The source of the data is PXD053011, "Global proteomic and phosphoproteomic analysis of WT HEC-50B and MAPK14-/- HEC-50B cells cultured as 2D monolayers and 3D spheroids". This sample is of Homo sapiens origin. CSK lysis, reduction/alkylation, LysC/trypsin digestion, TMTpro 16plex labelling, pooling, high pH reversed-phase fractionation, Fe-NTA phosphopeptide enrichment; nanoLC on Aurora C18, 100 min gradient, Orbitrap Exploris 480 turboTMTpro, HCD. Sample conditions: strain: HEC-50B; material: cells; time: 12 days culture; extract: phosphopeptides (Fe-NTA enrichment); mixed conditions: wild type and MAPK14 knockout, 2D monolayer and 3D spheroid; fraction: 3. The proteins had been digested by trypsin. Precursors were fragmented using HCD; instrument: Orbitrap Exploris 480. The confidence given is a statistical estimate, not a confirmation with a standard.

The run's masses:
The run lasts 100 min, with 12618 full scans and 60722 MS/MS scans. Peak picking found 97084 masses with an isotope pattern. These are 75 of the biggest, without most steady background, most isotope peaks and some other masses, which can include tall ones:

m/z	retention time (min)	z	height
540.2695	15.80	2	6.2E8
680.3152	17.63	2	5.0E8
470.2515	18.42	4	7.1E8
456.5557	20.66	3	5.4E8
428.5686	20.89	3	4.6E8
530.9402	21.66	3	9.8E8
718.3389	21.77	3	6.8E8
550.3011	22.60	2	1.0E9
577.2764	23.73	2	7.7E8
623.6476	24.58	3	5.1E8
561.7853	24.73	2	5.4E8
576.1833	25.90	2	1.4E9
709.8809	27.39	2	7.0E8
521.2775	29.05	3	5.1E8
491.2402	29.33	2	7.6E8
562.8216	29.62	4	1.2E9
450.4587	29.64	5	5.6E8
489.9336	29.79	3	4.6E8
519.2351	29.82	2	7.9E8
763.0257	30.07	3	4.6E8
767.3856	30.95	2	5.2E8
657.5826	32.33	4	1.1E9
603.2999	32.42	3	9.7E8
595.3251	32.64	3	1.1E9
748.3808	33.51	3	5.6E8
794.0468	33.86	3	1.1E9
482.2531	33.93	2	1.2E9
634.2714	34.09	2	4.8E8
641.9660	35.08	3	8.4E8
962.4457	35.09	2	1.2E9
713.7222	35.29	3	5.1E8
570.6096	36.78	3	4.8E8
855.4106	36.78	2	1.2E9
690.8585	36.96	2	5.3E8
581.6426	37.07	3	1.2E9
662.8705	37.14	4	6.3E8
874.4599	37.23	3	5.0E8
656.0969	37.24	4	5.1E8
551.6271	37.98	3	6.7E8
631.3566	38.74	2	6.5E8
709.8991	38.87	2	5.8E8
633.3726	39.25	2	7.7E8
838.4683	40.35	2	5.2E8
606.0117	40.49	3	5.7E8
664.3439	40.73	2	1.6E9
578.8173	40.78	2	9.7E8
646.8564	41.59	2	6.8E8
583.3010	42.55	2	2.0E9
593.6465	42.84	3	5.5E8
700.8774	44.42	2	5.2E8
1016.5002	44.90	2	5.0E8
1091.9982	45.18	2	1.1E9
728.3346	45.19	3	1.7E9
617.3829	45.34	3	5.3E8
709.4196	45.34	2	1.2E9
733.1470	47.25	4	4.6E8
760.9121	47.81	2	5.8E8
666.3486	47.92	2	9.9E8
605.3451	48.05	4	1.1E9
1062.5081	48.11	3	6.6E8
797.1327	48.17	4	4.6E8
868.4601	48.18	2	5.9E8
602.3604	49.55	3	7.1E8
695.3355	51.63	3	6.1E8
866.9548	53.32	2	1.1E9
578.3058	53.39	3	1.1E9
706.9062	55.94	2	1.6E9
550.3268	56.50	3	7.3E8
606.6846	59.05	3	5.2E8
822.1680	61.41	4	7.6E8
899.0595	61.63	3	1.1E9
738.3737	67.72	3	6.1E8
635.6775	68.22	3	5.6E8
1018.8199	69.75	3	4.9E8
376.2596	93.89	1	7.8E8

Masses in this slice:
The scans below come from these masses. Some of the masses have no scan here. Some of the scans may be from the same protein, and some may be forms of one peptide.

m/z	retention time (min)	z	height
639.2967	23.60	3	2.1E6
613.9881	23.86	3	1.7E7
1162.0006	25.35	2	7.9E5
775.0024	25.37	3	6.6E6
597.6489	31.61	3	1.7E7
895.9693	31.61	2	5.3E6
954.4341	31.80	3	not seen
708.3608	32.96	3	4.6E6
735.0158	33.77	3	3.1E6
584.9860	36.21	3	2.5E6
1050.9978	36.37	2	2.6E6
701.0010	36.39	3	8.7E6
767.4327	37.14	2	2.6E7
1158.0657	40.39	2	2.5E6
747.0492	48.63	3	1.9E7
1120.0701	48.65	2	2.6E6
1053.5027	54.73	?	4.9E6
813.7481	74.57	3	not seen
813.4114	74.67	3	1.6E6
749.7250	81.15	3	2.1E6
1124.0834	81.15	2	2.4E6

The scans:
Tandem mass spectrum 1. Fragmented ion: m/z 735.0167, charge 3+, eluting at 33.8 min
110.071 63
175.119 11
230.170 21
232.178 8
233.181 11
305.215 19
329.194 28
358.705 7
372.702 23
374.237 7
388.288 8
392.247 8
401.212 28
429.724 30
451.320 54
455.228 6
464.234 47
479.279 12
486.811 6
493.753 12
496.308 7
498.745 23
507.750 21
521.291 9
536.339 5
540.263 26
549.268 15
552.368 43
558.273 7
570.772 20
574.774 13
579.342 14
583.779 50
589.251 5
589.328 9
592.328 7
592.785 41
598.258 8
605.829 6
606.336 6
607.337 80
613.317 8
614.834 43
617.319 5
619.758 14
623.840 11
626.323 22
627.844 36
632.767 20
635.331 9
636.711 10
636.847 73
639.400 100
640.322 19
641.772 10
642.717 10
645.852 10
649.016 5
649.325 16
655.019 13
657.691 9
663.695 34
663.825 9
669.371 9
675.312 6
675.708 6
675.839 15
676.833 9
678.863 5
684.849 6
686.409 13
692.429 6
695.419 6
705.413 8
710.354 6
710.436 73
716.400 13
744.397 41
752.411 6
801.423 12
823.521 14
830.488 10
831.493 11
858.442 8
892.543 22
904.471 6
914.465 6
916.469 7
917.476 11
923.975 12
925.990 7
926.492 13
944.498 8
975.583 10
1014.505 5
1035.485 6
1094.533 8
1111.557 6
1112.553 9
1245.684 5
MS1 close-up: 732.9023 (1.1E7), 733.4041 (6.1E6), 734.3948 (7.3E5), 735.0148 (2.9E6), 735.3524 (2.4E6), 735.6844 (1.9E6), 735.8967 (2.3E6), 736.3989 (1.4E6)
Fragment annotation: y1 +K[TMTpro] 451.320, y2 +T 552.368, y3 +S 639.400, y4 +A 710.436, y5 +L 823.521, b1 +[TMTpro]-S 392.247, b2 +S 479.279, b3 +Q 607.337, b4 +H 744.397, b4²⁺ 372.702, b5 +G 801.423, b5²⁺ 401.212, b6 +G 858.442, b6²⁺ 429.724, y4-H2O 692.429, y6-H3PO4 892.543, b3-H2O 589.328, b7-H3PO4²⁺ 464.234, b8-H3PO4²⁺ 507.750, b9-H3PO4²⁺ 558.273, b9-H2O²⁺ 598.258, b10-H3PO4²⁺ 641.772, a3 579.342, a4 716.400, immonium H 110.071, whole tag 305.215
Interpretation: [TMTpro]-SSQHGGS[Phospho]STS[Phospho]LASTK[TMTpro] [probable] / [TMTpro]-SSQHGGS[Phospho]ST[Phospho]SLASTK[TMTpro] [outside chance] / [TMTpro]-SSQHGGSS[Phospho]TS[Phospho]LASTK[TMTpro] [outside chance]
Too few site-determining ions to place the modification firmly.
Source protein: Serine/threonine-protein kinase DCLK1 (DCLK1, O15075)

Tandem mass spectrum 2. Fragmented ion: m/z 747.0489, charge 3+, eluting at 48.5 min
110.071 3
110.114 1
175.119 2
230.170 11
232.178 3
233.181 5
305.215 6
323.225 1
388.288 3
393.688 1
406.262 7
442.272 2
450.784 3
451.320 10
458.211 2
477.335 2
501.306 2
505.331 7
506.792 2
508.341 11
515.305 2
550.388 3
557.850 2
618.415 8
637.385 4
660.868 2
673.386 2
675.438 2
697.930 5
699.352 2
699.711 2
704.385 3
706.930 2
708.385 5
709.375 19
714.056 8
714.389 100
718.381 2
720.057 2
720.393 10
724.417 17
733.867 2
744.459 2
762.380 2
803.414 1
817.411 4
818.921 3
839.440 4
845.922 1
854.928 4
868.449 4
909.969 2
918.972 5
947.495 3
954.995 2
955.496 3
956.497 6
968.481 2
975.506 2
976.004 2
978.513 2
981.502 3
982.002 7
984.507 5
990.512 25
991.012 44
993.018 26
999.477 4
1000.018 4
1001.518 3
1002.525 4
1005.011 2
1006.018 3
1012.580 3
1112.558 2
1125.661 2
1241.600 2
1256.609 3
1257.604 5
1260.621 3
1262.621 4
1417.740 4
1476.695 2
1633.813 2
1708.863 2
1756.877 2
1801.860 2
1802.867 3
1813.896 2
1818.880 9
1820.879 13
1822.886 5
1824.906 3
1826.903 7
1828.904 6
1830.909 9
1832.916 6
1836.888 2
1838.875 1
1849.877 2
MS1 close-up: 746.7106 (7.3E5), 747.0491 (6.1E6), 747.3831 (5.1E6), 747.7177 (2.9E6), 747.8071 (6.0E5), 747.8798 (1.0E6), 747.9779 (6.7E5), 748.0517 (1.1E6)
Fragment annotation: y1 +K[TMTpro] 451.320, y2 +G 508.341, y3 +E 637.385, y4 +S 724.417, y5 +D 839.440, y6 +C[Carbamidomethyl] 999.477, y7 +L 1112.558, y8 +E 1241.600, y9²⁺ +R 699.352, b1 +[TMTpro]-T 406.262, b2 +V 505.331, b3 +L 618.415, b4 +G 675.438, y10-H3PO4²⁺ 733.867, y11-H3PO4²⁺ 762.380, y12-H3PO4²⁺ 818.921, y13-H3PO4²⁺ 868.449, b5-H3PO4 744.459, b6-NH3 981.502, b6-H3PO4²⁺ 450.784, b7-H3PO4²⁺ 515.305, b10-H3PO4 1417.740, b10-H3PO4²⁺ 709.375, b12-H3PO4 1633.813, b12-H3PO4²⁺ 817.411, b13-H3PO4²⁺ 845.922, a2 477.335, precursor-H3PO4³⁺ 714.389, whole tag 305.215
Interpretation: [TMTpro]-TVLGS[Phospho]RELC[Carbamidomethyl]DSEGK[TMTpro] [secure]
Source protein: Ataxin-1-like (ATXN1L, P0C7T5)

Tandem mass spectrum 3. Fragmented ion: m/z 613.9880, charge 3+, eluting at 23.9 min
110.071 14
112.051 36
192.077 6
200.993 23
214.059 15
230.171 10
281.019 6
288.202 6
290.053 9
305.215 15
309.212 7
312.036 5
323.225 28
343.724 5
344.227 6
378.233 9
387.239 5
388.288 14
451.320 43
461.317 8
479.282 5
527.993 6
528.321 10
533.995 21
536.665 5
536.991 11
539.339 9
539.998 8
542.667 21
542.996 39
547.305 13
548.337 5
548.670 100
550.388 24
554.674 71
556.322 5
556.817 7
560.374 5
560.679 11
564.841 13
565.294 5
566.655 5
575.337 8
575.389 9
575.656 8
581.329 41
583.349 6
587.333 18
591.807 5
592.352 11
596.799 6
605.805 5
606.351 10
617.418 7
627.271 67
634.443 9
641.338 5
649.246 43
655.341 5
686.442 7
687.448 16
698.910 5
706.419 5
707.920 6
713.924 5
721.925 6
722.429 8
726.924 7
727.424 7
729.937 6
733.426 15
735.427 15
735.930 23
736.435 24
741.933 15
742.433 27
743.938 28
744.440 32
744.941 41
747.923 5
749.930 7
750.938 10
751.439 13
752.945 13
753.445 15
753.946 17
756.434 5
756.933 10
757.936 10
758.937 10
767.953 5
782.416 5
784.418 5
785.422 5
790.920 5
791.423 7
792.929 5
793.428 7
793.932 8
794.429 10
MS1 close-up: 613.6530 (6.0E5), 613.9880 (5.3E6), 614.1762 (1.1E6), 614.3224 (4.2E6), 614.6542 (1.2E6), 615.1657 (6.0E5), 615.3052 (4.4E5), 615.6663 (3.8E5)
Fragment annotation: y1 +K[TMTpro] 451.320, y2 +V 550.388, y3 +H 687.448, y3²⁺ 344.227, b1 +[TMTpro]-R 461.317, b2 +R 617.418, b2²⁺ 309.212, b3 +S[Phospho] 784.418, y8-H3PO4²⁺ 641.338, b3-H3PO4 686.442, b3-H3PO4²⁺ 343.724, b4-H3PO4²⁺ 387.239, b7-H3PO4²⁺ 596.799, precursor-H3PO4³⁺ 581.329, immonium H 110.071, whole tag 305.215
Interpretation: [TMTpro]-RRS[Phospho]STT[Phospho]HVK[TMTpro] [uncertain] / [TMTpro]-RRS[Phospho]ST[Phospho]THVK[TMTpro] [outside chance] / [TMTpro]-RRS[Phospho]S[Phospho]TTHVK[TMTpro] [outside chance]
Too few site-determining ions to place the modification firmly.
Source protein: Ras-related and estrogen-regulated growth inhibitor (RERG, Q96A58)

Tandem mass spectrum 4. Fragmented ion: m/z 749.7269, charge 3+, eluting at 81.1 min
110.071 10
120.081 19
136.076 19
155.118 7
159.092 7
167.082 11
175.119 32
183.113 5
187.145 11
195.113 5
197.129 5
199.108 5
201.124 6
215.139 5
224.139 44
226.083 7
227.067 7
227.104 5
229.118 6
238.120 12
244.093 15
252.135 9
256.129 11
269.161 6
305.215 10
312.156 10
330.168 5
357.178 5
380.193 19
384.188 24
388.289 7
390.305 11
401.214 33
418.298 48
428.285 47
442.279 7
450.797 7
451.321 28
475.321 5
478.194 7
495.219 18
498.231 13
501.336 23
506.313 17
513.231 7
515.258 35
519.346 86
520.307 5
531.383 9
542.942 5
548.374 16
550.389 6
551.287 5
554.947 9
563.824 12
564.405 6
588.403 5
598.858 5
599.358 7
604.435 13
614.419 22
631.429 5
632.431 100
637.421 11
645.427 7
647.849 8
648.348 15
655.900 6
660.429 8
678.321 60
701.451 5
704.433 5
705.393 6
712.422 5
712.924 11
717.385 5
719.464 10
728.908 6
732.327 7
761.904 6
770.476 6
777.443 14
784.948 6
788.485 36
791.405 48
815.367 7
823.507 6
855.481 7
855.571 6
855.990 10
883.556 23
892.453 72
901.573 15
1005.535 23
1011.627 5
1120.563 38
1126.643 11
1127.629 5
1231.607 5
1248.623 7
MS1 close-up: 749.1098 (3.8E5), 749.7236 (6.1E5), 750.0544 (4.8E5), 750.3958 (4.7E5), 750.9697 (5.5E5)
Fragment annotation: y1 +R 175.119, y3 +PE 401.214, y4 +N 515.258, y5 +Y 678.321, y6 +L 791.405, y7 +T 892.453, y8 +L 1005.535, y9 +D 1120.563, y10 +Q 1248.623, b1 +[TMTpro]-I 418.298, b2 +T 519.346, b3 +I 632.431, b4 +S 719.464, y3-NH3 384.188, y4-NH3 498.231, y10-NH3 1231.607, b2-H2O 501.336, b3-H2O 614.419, b4-H2O 701.451, b5-H3PO4 788.485, b6-H3PO4 901.573, a1 390.305, a3 604.435, int(IS-H2O) 183.113, int(TI-CO) 187.145, int(TI-H2O) 197.129, int(PE-CO) 199.108, int(IS) 201.124, int(TI) 215.139, int(PE) 227.104, int(DL) 229.118, int(QD) 244.093, int(DLT-H2O) 312.156, int(DLT) 330.168, int(LQD) 357.178, immonium Y 136.076, whole tag 305.215
Interpretation: [TMTpro]-ITISS[Phospho]LQDLTLYNPER [probable] / [TMTpro]-ITIS[Phospho]SLQDLTLYNPER [outside chance]
Too few site-determining ions to place the modification firmly.
Source protein: Insulin-like growth factor 2 mRNA-binding protein 1 (IGF2BP1, Q9NZI8)

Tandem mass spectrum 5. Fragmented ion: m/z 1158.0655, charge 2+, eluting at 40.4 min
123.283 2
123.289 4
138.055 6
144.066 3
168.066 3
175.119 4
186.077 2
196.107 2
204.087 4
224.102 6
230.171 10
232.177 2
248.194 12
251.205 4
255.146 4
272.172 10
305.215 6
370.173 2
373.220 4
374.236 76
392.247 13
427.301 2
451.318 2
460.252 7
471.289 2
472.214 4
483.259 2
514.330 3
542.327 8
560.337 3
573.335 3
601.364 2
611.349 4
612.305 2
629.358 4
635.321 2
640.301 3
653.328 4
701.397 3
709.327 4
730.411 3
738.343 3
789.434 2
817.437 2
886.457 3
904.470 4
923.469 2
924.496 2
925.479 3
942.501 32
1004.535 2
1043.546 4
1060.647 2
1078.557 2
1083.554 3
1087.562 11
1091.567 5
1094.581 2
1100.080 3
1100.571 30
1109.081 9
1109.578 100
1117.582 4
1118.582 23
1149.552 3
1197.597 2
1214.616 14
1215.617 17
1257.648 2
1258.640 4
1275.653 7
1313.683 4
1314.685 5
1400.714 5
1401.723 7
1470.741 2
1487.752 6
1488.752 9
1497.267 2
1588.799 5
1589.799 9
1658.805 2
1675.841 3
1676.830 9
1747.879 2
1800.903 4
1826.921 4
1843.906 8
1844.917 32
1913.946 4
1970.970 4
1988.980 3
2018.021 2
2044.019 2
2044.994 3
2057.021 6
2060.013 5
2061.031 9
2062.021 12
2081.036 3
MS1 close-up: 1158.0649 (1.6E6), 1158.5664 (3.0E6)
Fragment annotation: y1 +R 175.119, y2 +P 272.172, y3 +T 373.220, y4 +S 460.252, y5 +L 573.335, y6 +Q 701.397, y9 +PGS 942.501, y10 +T 1043.546, y11 +G 1100.571, y12 +N 1214.616, y13 +V 1313.683, y14 +S 1400.714, y15 +S 1487.752, y16 +T 1588.799, y17 +S 1675.841, y19 +PA 1843.906, b1 +[TMTpro]-S[Phospho] 472.214, b3 +PA 640.301, y2-NH3 255.146, y9-H2O 924.496, y9-NH3 925.479, y11-NH3 1083.554, y12-NH3 1197.597, y17-NH3 1658.805, b2-H3PO4 471.289, b3-H3PO4 542.327, b4-H3PO4 629.358, b4-H2O 709.327, b5-H3PO4 730.411, b6-H3PO4 817.437, b7-H3PO4 904.470, b9-H3PO4 1117.582, b11-H3PO4 1275.653, b17-H3PO4 1844.917, a3 612.305, precursor-H3PO4²⁺ 1109.081, precursor-NH3²⁺ 1149.552, int(NGTP) 370.173, int(PGSQL) 483.259, whole tag 305.215, y12 iso1 1215.617, y13 iso1 1314.685, y14 iso1 1401.723, y15 iso1 1488.752
Interpretation: [TMTpro]-S[Phospho]PASTSSVNGTPGSQLSTPR [secure]
Source protein: Serine/threonine-protein kinase DCLK1 (DCLK1, O15075)

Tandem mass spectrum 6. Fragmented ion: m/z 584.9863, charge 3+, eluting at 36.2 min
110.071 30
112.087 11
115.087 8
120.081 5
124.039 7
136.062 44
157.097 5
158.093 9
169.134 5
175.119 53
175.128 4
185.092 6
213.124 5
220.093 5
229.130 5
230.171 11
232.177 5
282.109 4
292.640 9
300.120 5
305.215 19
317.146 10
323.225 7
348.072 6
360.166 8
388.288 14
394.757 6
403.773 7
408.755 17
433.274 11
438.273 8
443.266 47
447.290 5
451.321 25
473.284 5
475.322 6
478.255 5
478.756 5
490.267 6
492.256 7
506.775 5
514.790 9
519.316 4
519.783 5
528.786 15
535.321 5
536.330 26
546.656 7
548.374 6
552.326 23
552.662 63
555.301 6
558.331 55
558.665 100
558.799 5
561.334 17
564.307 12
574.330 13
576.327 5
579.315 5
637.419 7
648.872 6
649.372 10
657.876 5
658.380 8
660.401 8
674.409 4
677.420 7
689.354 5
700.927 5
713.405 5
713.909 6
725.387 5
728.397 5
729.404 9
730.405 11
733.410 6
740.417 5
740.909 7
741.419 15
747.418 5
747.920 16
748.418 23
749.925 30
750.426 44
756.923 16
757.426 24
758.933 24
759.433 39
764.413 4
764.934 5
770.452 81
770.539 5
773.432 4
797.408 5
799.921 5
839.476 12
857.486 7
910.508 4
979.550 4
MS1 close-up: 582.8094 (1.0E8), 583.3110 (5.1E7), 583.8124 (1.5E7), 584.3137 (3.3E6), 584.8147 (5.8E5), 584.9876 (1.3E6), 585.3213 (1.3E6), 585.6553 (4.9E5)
Fragment annotation: y1 +R 175.119, y4 +NIA 473.284, y5 +T 574.330, y7 +PV 770.452, b1 +[TMTpro]-Q 433.274, b2 +Q 561.334, b3 +V 660.401, b4²⁺ +R 408.755, b5²⁺ +S[Phospho] 492.256, y1-NH3 158.093, y2-NH3 229.130, y8-H3PO4 839.476, b5-H3PO4²⁺ 443.266, b9-H3PO4²⁺ 648.872, precursor-H3PO4³⁺ 552.326, precursor-NH3³⁺ 579.315, immonium R-NH3 112.087, whole tag 305.215
Interpretation: [TMTpro]-QQVRS[Phospho]PVTNIAR [secure]
Source protein: AP-2 complex subunit mu (AP2M1, Q96CW1)

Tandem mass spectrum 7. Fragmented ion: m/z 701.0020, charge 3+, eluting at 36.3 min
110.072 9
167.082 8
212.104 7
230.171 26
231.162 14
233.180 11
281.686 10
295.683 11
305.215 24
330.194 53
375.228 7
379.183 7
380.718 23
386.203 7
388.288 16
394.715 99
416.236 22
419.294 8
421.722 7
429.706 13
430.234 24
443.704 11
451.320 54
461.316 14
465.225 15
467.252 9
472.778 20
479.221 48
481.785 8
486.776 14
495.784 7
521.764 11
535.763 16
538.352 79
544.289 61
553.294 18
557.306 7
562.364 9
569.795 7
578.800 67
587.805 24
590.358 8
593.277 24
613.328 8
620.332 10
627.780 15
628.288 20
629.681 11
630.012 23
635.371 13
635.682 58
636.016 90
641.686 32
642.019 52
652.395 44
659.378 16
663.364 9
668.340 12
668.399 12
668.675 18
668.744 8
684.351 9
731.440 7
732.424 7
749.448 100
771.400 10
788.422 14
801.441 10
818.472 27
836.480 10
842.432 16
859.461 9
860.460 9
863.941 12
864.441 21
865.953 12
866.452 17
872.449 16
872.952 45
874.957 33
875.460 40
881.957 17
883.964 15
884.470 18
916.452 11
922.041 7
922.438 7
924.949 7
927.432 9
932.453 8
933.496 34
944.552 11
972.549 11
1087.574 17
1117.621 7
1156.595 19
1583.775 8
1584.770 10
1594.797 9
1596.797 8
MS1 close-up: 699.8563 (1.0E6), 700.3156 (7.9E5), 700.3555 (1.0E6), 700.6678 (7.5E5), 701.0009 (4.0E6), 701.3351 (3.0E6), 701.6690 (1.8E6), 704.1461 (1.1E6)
Fragment annotation: y1 +K[TMTpro] 451.320, y2 +S 538.352, y3 +N 652.395, y4 +P 749.448, y4²⁺ 375.228, y5 +S[Phospho] 916.452, b1 +[TMTpro]-R 461.316, b1²⁺ 231.162, b2 +E 590.358, b2²⁺ 295.683, b3²⁺ +S[Phospho] 379.183, b4²⁺ +E 443.704, b5²⁺ +A 479.221, b6²⁺ +L 535.763, b7²⁺ +D 593.277, y3-NH3 635.371, y4-H2O 731.440, y4-NH3 732.424, y5-H3PO4 818.472, y6-H3PO4 933.496, y6-H3PO4²⁺ 467.252, y8-H3PO4 1117.621, b3-H3PO4 659.378, b3-H3PO4²⁺ 330.194, b4-H3PO4 788.422, b4-H3PO4²⁺ 394.715, b5-H3PO4 859.461, b5-H3PO4²⁺ 430.234, b6-H3PO4 972.549, b6-H3PO4²⁺ 486.776, b7-H3PO4 1087.574, b7-H3PO4²⁺ 544.289, a2 562.364, precursor-H3PO4³⁺ 668.340, int(PN) 212.104, whole tag 305.215, precursor-H3PO4³⁺ iso1 668.675, b5-H3PO4 iso1 860.460
Interpretation: [TMTpro]-RES[Phospho]EALDS[Phospho]PNSK[TMTpro] [secure]
Source protein: Ataxin-1-like (ATXN1L, P0C7T5)

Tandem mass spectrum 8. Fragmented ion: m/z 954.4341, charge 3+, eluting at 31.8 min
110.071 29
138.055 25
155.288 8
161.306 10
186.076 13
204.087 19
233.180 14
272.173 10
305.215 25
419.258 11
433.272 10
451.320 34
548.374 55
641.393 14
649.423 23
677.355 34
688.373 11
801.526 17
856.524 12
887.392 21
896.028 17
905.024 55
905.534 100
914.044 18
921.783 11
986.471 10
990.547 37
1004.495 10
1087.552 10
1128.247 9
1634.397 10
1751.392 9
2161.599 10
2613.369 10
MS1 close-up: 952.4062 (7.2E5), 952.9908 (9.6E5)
Fragment annotation: y1 +K[TMTpro] 451.320, y2 +P 548.374, y3 +T 649.423, y6 +PED 990.547, b1 +[TMTpro]-N 419.258, b4 +GSN 677.355, b7 +PET 1004.495, b15-H3PO4²⁺ 887.392, precursor-H3PO4³⁺ 921.783, immonium H 110.071, whole tag 305.215
Interpretation: [TMTpro]-NGSNPETTTSGGC[Carbamidomethyl]HS[Phospho]PEDTPK[TMTpro] [uncertain] / [TMTpro]-NGSNPETTTS[Phospho]GGC[Carbamidomethyl]HSPEDTPK[TMTpro] [outside chance] / [TMTpro]-NGSNPETT[Phospho]TSGGC[Carbamidomethyl]HSPEDTPK[TMTpro] [outside chance] / [TMTpro]-NGSNPETTT[Phospho]SGGC[Carbamidomethyl]HSPEDTPK[TMTpro] [outside chance]
Too few site-determining ions to place the modification firmly.
Source protein: Golgin subfamily A member 2 (GOLGA2, Q08379)

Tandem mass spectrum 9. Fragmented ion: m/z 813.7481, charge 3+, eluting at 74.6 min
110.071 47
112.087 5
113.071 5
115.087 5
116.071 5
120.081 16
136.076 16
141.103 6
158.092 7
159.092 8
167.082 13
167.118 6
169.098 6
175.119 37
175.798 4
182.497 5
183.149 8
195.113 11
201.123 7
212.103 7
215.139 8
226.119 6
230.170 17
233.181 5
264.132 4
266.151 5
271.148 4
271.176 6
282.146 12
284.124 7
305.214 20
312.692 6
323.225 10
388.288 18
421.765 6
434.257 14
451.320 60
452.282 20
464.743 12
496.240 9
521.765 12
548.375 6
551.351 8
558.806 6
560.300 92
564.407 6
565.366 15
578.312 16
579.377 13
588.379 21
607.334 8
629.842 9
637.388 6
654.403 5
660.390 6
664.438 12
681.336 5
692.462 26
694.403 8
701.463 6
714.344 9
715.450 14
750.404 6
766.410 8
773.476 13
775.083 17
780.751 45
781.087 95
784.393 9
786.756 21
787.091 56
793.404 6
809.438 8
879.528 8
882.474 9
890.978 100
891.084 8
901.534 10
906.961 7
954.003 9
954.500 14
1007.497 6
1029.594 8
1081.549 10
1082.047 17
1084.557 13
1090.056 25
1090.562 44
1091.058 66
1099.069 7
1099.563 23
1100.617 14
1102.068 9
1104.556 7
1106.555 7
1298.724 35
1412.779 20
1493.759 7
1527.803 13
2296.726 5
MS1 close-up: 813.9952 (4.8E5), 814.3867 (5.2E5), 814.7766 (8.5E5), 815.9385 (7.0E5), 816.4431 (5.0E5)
Fragment annotation: y1 +R 175.119, y5 660.390, y6 +I 773.476, y7 +Q 901.534, y8 +Q 1029.594, y9 +A 1100.617, y11 +PT 1298.724, y12 +N 1412.779, y13 +D 1527.803, y15²⁺ +PR 890.978, b1 +[TMTpro]-E 434.257, y1-NH3 158.092, y2-NH3 271.176, y15-NH3²⁺ 882.474, y17-H3PO4²⁺ 954.003, b3-H3PO4 560.300, b6-H3PO4²⁺ 464.743, b7-H3PO4²⁺ 521.765, b12-H3PO4²⁺ 784.393, precursor-H3PO4³⁺ 780.751, int(PRDNPT) 681.336, immonium R-NH3 112.087, whole tag 305.214, precursor-H3PO4³⁺ iso1 781.087, y17-H3PO4²⁺ iso1 954.500
Interpretation: [TMTpro]-EGS[Phospho]PRDNPTAQQIMQLLR selected as M+1 [secure]
Source protein: Golgin subfamily A member 2 (GOLGA2, Q08379)

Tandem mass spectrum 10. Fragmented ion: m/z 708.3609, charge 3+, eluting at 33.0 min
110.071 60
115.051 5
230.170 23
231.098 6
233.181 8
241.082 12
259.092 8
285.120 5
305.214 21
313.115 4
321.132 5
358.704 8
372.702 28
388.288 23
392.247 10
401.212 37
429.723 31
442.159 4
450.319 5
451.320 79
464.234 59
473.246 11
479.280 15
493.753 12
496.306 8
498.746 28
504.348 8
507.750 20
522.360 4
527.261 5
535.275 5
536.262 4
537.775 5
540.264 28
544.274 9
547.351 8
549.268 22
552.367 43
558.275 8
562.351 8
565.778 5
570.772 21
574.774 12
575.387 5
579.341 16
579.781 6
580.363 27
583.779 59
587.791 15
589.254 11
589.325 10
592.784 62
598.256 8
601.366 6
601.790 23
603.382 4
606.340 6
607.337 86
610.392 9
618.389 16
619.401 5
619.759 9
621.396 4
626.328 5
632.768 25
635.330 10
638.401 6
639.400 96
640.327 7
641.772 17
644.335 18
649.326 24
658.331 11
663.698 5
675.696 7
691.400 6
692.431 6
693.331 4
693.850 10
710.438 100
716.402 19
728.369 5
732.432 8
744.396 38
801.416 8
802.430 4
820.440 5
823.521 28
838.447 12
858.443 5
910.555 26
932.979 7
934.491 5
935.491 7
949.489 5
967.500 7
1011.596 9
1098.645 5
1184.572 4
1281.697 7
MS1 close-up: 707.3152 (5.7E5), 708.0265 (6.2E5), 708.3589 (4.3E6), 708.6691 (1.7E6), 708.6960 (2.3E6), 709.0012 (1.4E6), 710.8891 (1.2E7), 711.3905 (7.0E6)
Relative to scan 1, this peptide measures about 79.97 Da lighter. Recurring here: scan 1's b5²⁺, b6, b6²⁺, y1, y2, y3, y4 and y5.
Fragment annotation: y1 +K[TMTpro] 451.320, y2 +T 552.367, y3 +S 639.400, y4 +A 710.438, y5 +L 823.521, y6 +S 910.555, y7 +T 1011.596, b1 +[TMTpro]-S 392.247, b2 +S 479.280, b3 +Q 607.337, b4 +H 744.396, b4²⁺ 372.702, b5 +G 801.416, b5²⁺ 401.212, b6 +G 858.443, b6²⁺ 429.723, y4-H2O 692.431, y11-H3PO4 1281.697, b3-H2O 589.325, b7-H3PO4²⁺ 464.234, b8-H3PO4²⁺ 507.750, b9-H3PO4²⁺ 558.275, b9-H2O²⁺ 598.256, b10-H3PO4²⁺ 601.790, b10-H2O²⁺ 641.772, b11-H3PO4²⁺ 658.331, b12-H3PO4²⁺ 693.850, a3 579.341, a4 716.402, precursor-H3PO4³⁺ 675.696, int(GG) 115.051, immonium H 110.071, whole tag 305.214
Interpretation: [TMTpro]-SSQHGGS[Phospho]STSLASTK[TMTpro] [probable] / [TMTpro]-SSQHGGSS[Phospho]TSLASTK[TMTpro] [outside chance]
Too few site-determining ions to place the modification firmly.
Source protein: Serine/threonine-protein kinase DCLK1 (DCLK1, O15075)

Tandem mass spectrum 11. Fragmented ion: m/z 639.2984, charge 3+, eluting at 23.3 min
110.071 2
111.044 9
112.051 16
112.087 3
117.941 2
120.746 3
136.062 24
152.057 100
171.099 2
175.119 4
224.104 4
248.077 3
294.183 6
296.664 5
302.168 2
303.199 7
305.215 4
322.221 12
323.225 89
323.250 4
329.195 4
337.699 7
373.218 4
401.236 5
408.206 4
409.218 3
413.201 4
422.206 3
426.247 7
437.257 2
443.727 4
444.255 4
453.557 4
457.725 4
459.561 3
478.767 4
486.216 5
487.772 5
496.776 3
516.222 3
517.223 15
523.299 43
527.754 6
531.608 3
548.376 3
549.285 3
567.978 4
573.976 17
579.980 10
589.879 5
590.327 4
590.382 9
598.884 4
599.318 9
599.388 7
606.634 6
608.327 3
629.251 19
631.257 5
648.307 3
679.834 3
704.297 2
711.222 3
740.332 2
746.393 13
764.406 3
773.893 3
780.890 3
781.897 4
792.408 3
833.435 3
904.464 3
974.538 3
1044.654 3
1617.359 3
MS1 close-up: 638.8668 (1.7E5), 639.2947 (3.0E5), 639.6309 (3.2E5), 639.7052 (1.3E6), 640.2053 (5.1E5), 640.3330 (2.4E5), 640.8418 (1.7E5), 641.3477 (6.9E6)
Fragment annotation: y1 +R 175.119, y3 +PG 329.195, y4 +P 426.247, y5 +P 523.299, b5²⁺ 422.206, b6²⁺ +A 457.725, y4-NH3 409.218, y6-H3PO4²⁺ 296.664, y8-H3PO4 746.393, y9-H3PO4 833.435, y10-H3PO4 904.464, b3-H3PO4²⁺ 294.183, b4-H3PO4²⁺ 337.699, b5-H3PO4²⁺ 373.218, b5-H2O²⁺ 413.201, b7-H3PO4²⁺ 444.255, b8-H3PO4 974.538, b8-H3PO4²⁺ 487.772, b8-H2O²⁺ 527.754, b11-H3PO4²⁺ 648.307, precursor-H3PO4³⁺ 606.634, immonium R-NH3 112.087, whole tag 305.215
Interpretation: [TMTpro]-RGS[Phospho]SAAASPGS[Phospho]PPPGR [probable] / [TMTpro]-RGSS[Phospho]AAASPGS[Phospho]PPPGR [outside chance]
Too few site-determining ions to place the modification firmly.
Source protein: Serine/threonine-protein kinase 32C (STK32C, Q86UX6)

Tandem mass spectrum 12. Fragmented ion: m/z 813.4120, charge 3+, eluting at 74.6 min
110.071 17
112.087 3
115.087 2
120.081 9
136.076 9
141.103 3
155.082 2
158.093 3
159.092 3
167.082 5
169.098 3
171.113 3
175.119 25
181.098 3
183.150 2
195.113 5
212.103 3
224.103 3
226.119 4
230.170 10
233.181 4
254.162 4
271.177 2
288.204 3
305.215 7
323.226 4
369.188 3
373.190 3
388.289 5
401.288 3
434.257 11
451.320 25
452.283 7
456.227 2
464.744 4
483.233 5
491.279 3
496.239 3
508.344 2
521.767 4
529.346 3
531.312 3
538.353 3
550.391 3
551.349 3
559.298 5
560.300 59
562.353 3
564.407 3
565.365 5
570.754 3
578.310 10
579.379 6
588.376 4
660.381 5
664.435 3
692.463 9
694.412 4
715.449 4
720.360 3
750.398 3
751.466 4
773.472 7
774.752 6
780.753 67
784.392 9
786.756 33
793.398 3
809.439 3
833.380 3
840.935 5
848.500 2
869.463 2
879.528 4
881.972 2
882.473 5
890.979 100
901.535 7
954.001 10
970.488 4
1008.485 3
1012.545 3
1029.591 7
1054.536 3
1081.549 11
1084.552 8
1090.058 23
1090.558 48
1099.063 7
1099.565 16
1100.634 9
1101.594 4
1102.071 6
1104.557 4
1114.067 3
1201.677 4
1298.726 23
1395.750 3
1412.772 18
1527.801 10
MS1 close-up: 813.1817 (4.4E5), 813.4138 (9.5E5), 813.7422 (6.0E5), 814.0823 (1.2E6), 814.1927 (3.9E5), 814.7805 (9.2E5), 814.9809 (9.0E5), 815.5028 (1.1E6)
Fragment annotation: y1 +R 175.119, y2 +L 288.204, y3 +L 401.288, y4 +Q 529.346, y5 +M 660.381, y6 +I 773.472, y7 +Q 901.535, y8 +Q 1029.591, y9 +A 1100.634, y10 +T 1201.677, y11 +P 1298.726, y12 +N 1412.772, y13 +D 1527.801, y15²⁺ +PR 890.979, b1 +[TMTpro]-E 434.257, b2 +G 491.279, b7²⁺ 570.754, b12²⁺ 833.380, y1-NH3 158.093, y2-NH3 271.177, y12-NH3 1395.750, y15-H2O²⁺ 881.972, y15-NH3²⁺ 882.473, y17-H3PO4²⁺ 954.001, b3-H3PO4 560.300, b6-H3PO4²⁺ 464.744, b7-H3PO4²⁺ 521.767, b11-H3PO4²⁺ 720.360, b12-H3PO4²⁺ 784.392, b13-H3PO4²⁺ 840.935, b15-H3PO4²⁺ 970.488, precursor-H3PO4³⁺ 780.753, int(NP) 212.103, int(PR) 254.162, int(PRD) 369.188, int(QIM) 373.190, int(PRDN) 483.233, immonium R-NH3 112.087, whole tag 305.215
Interpretation: [TMTpro]-EGS[Phospho]PRDNPTAQQIMQLLR [secure]
Source protein: Golgin subfamily A member 2 (GOLGA2, Q08379)

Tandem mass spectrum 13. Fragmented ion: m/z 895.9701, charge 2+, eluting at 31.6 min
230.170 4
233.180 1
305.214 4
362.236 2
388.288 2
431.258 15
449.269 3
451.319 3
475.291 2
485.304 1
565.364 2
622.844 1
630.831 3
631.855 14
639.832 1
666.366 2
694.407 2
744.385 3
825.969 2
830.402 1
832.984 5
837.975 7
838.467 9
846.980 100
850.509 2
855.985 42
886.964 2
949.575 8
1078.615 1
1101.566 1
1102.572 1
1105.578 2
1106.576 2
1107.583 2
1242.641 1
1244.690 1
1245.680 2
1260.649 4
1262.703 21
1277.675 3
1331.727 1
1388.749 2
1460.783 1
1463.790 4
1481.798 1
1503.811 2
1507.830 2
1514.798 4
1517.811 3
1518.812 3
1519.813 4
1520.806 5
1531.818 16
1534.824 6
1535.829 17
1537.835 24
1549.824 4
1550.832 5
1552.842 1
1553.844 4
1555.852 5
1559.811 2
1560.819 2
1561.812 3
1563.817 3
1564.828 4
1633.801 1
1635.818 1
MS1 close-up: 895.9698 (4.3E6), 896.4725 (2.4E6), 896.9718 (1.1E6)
Fragment annotation: y1 +K[TMTpro] 451.319, y2 +N 565.364, y3 +E 694.407, y4 +R 850.509, y5 +V 949.575, y5²⁺ 475.291, y6 +E 1078.615, y8 +PS 1262.703, y8²⁺ 631.855, b1 +[TMTpro]-G 362.236, y8-H2O 1244.690, y8-NH3 1245.680, y8-H2O²⁺ 622.844, y9-H3PO4 1331.727, y9-H3PO4²⁺ 666.366, b2-H3PO4 431.258, b5-H3PO4 744.385, b9-H3PO4 1242.641, precursor-H3PO4²⁺ 846.980, precursor-H2O²⁺ 886.964, whole tag 305.214
Interpretation: [TMTpro]-GS[Phospho]PSEVRENK[TMTpro] [secure]
Source protein: Serine/threonine-protein kinase DCLK1 (DCLK1, O15075)

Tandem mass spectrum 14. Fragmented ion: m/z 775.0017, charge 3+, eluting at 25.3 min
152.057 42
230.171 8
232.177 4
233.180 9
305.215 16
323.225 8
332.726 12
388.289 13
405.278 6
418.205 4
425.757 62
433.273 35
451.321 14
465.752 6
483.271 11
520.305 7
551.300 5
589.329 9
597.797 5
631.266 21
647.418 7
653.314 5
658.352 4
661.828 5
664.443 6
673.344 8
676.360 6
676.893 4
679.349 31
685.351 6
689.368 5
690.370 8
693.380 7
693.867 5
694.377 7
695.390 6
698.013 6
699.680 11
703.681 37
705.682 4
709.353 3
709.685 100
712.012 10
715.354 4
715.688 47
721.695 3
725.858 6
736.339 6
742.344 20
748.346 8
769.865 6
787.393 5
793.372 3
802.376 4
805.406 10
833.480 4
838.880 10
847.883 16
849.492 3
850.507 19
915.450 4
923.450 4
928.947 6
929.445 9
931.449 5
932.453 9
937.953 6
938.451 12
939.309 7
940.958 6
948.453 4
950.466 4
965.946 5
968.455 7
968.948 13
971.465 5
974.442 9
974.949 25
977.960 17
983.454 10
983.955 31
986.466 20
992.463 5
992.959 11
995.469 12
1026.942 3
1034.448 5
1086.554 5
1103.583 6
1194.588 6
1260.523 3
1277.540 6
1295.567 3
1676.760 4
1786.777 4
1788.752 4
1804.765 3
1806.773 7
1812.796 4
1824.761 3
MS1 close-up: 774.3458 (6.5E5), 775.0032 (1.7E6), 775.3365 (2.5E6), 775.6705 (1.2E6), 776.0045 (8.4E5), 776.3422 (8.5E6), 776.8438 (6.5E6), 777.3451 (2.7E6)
Fragment annotation: y1 +K[TMTpro] 451.321, y3 +GR 664.443, y3²⁺ 332.726, y5 +GE 850.507, y5²⁺ 425.757, y6²⁺ +D 483.271, b1 +[TMTpro]-Q 433.273, b2 +S 520.305, y3-NH3 647.418, y5-NH3 833.480, y8-H3PO4 1194.588, y8-H3PO4²⁺ 597.797, y9-H3PO4²⁺ 661.828, y11-H3PO4²⁺ 769.865, b3-H3PO4 589.329, b4-H3PO4 676.360, b5-H3PO4 805.406, a1 405.278, precursor-H3PO4³⁺ 742.344, whole tag 305.215
Interpretation: [TMTpro]-QSS[Phospho]SEQC[Carbamidomethyl]S[Phospho]DGEGRK[TMTpro] [probable]
Source protein: Isoform 2 of TBC1 domain family member 4 (TBC1D4, O60343-2)

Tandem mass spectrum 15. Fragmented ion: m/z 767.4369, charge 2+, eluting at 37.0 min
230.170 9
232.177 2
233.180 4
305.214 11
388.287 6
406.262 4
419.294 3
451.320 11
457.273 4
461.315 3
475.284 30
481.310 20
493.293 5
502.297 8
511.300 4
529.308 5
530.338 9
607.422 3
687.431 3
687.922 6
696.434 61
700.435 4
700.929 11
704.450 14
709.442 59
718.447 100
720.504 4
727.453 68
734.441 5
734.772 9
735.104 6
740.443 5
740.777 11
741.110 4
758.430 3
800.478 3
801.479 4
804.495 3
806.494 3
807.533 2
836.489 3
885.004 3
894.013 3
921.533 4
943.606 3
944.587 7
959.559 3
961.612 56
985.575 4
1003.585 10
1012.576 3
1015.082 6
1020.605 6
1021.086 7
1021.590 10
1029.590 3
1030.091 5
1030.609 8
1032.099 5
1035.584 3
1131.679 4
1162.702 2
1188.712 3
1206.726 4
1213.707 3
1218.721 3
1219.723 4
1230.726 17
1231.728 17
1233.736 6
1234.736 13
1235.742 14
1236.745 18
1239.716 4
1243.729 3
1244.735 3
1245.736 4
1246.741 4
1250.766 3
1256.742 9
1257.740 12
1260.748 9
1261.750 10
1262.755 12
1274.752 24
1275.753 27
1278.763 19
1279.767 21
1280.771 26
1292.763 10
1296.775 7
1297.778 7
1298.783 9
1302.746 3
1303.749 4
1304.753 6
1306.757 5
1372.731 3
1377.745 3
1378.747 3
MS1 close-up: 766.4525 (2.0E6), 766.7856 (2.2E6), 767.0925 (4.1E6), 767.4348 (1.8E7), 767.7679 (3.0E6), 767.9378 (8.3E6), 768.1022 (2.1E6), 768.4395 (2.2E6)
Fragment annotation: y1 +K[TMTpro] 451.320, y2 +R 607.422, y3 +L 720.504, y4 +S 807.533, y6 +PG 961.612, y6²⁺ 481.310, b1 +[TMTpro]-T 406.262, y6-H2O 943.606, y6-NH3 944.587, b2-H3PO4 475.284, b7-H3PO4 985.575, b7-H3PO4²⁺ 493.293, precursor-H3PO4²⁺ 718.447, precursor-H2O²⁺ 758.430, int(PGSLR) 511.300, whole tag 305.214
Interpretation: [TMTpro]-TS[Phospho]PGSLRK[TMTpro] [secure]
Source protein: Serine/threonine-protein kinase DCLK1 (DCLK1, O15075) (or a close relative)

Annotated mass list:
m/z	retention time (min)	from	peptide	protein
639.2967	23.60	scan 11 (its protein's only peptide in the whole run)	[TMTpro]-RGS[Phospho]SAAASPGS[Phospho]PPPGR (site uncertain)	STK32C (rests on one peptide)
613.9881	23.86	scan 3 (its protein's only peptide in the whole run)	[TMTpro]-RRS[Phospho]STT[Phospho]HVK[TMTpro] (site uncertain)	RERG (rests on one peptide)
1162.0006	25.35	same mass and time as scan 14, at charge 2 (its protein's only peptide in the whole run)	[TMTpro]-QSS[Phospho]SEQC[Carbamidomethyl]S[Phospho]DGEGRK[TMTpro]	TBC1D4 (rests on one peptide)
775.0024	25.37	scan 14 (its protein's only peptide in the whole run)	[TMTpro]-QSS[Phospho]SEQC[Carbamidomethyl]S[Phospho]DGEGRK[TMTpro]	TBC1D4 (rests on one peptide)
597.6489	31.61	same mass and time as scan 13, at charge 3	[TMTpro]-GS[Phospho]PSEVRENK[TMTpro]	DCLK1
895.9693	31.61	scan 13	[TMTpro]-GS[Phospho]PSEVRENK[TMTpro]	DCLK1
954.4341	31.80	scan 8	[TMTpro]-NGSNPETTTSGGC[Carbamidomethyl]HS[Phospho]PEDTPK[TMTpro] (site uncertain)	GOLGA2
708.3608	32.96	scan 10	[TMTpro]-SSQHGGS[Phospho]STSLASTK[TMTpro] (site uncertain)	DCLK1
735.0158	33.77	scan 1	[TMTpro]-SSQHGGS[Phospho]STS[Phospho]LASTK[TMTpro] (site uncertain)	DCLK1
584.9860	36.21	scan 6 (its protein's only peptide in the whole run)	[TMTpro]-QQVRS[Phospho]PVTNIAR	AP2M1 (rests on one peptide)
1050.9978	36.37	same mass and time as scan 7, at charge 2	[TMTpro]-RES[Phospho]EALDS[Phospho]PNSK[TMTpro]	ATXN1L
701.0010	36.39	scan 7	[TMTpro]-RES[Phospho]EALDS[Phospho]PNSK[TMTpro]	ATXN1L
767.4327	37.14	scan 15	[TMTpro]-TS[Phospho]PGSLRK[TMTpro]	DCLK1 (or a close relative)
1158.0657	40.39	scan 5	[TMTpro]-S[Phospho]PASTSSVNGTPGSQLSTPR	DCLK1
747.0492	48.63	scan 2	[TMTpro]-TVLGS[Phospho]RELC[Carbamidomethyl]DSEGK[TMTpro]	ATXN1L
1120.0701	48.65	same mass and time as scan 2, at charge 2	[TMTpro]-TVLGS[Phospho]RELC[Carbamidomethyl]DSEGK[TMTpro]	ATXN1L
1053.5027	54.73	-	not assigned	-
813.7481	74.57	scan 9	[TMTpro]-EGS[Phospho]PRDNPTAQQIMQLLR selected as M+1	GOLGA2
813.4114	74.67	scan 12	[TMTpro]-EGS[Phospho]PRDNPTAQQIMQLLR	GOLGA2
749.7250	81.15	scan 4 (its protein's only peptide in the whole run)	[TMTpro]-ITISS[Phospho]LQDLTLYNPER (site uncertain)	IGF2BP1 (rests on one peptide)
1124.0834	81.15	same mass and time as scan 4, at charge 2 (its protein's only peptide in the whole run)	[TMTpro]-ITISS[Phospho]LQDLTLYNPER (site uncertain)	IGF2BP1 (rests on one peptide)

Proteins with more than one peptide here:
- Scans 1, 5, 10, 13 and 15: 4 peptides of Serine/threonine-protein kinase DCLK1 (DCLK1, O15075). These scans cover residues 171-180, 307-326, 336-343 and 346-360 of its 740 residues. 1 of the peptides could also come from a close relative.
- Scans 2 and 7: 2 peptides of Ataxin-1-like (ATXN1L, P0C7T5). These scans cover residues 282-293 and 611-624 of its 689 residues.
- Scans 8, 9 and 12: 2 peptides of Golgin subfamily A member 2 (GOLGA2, Q08379). These scans cover residues 52-72 and 951-968 of its 1002 residues.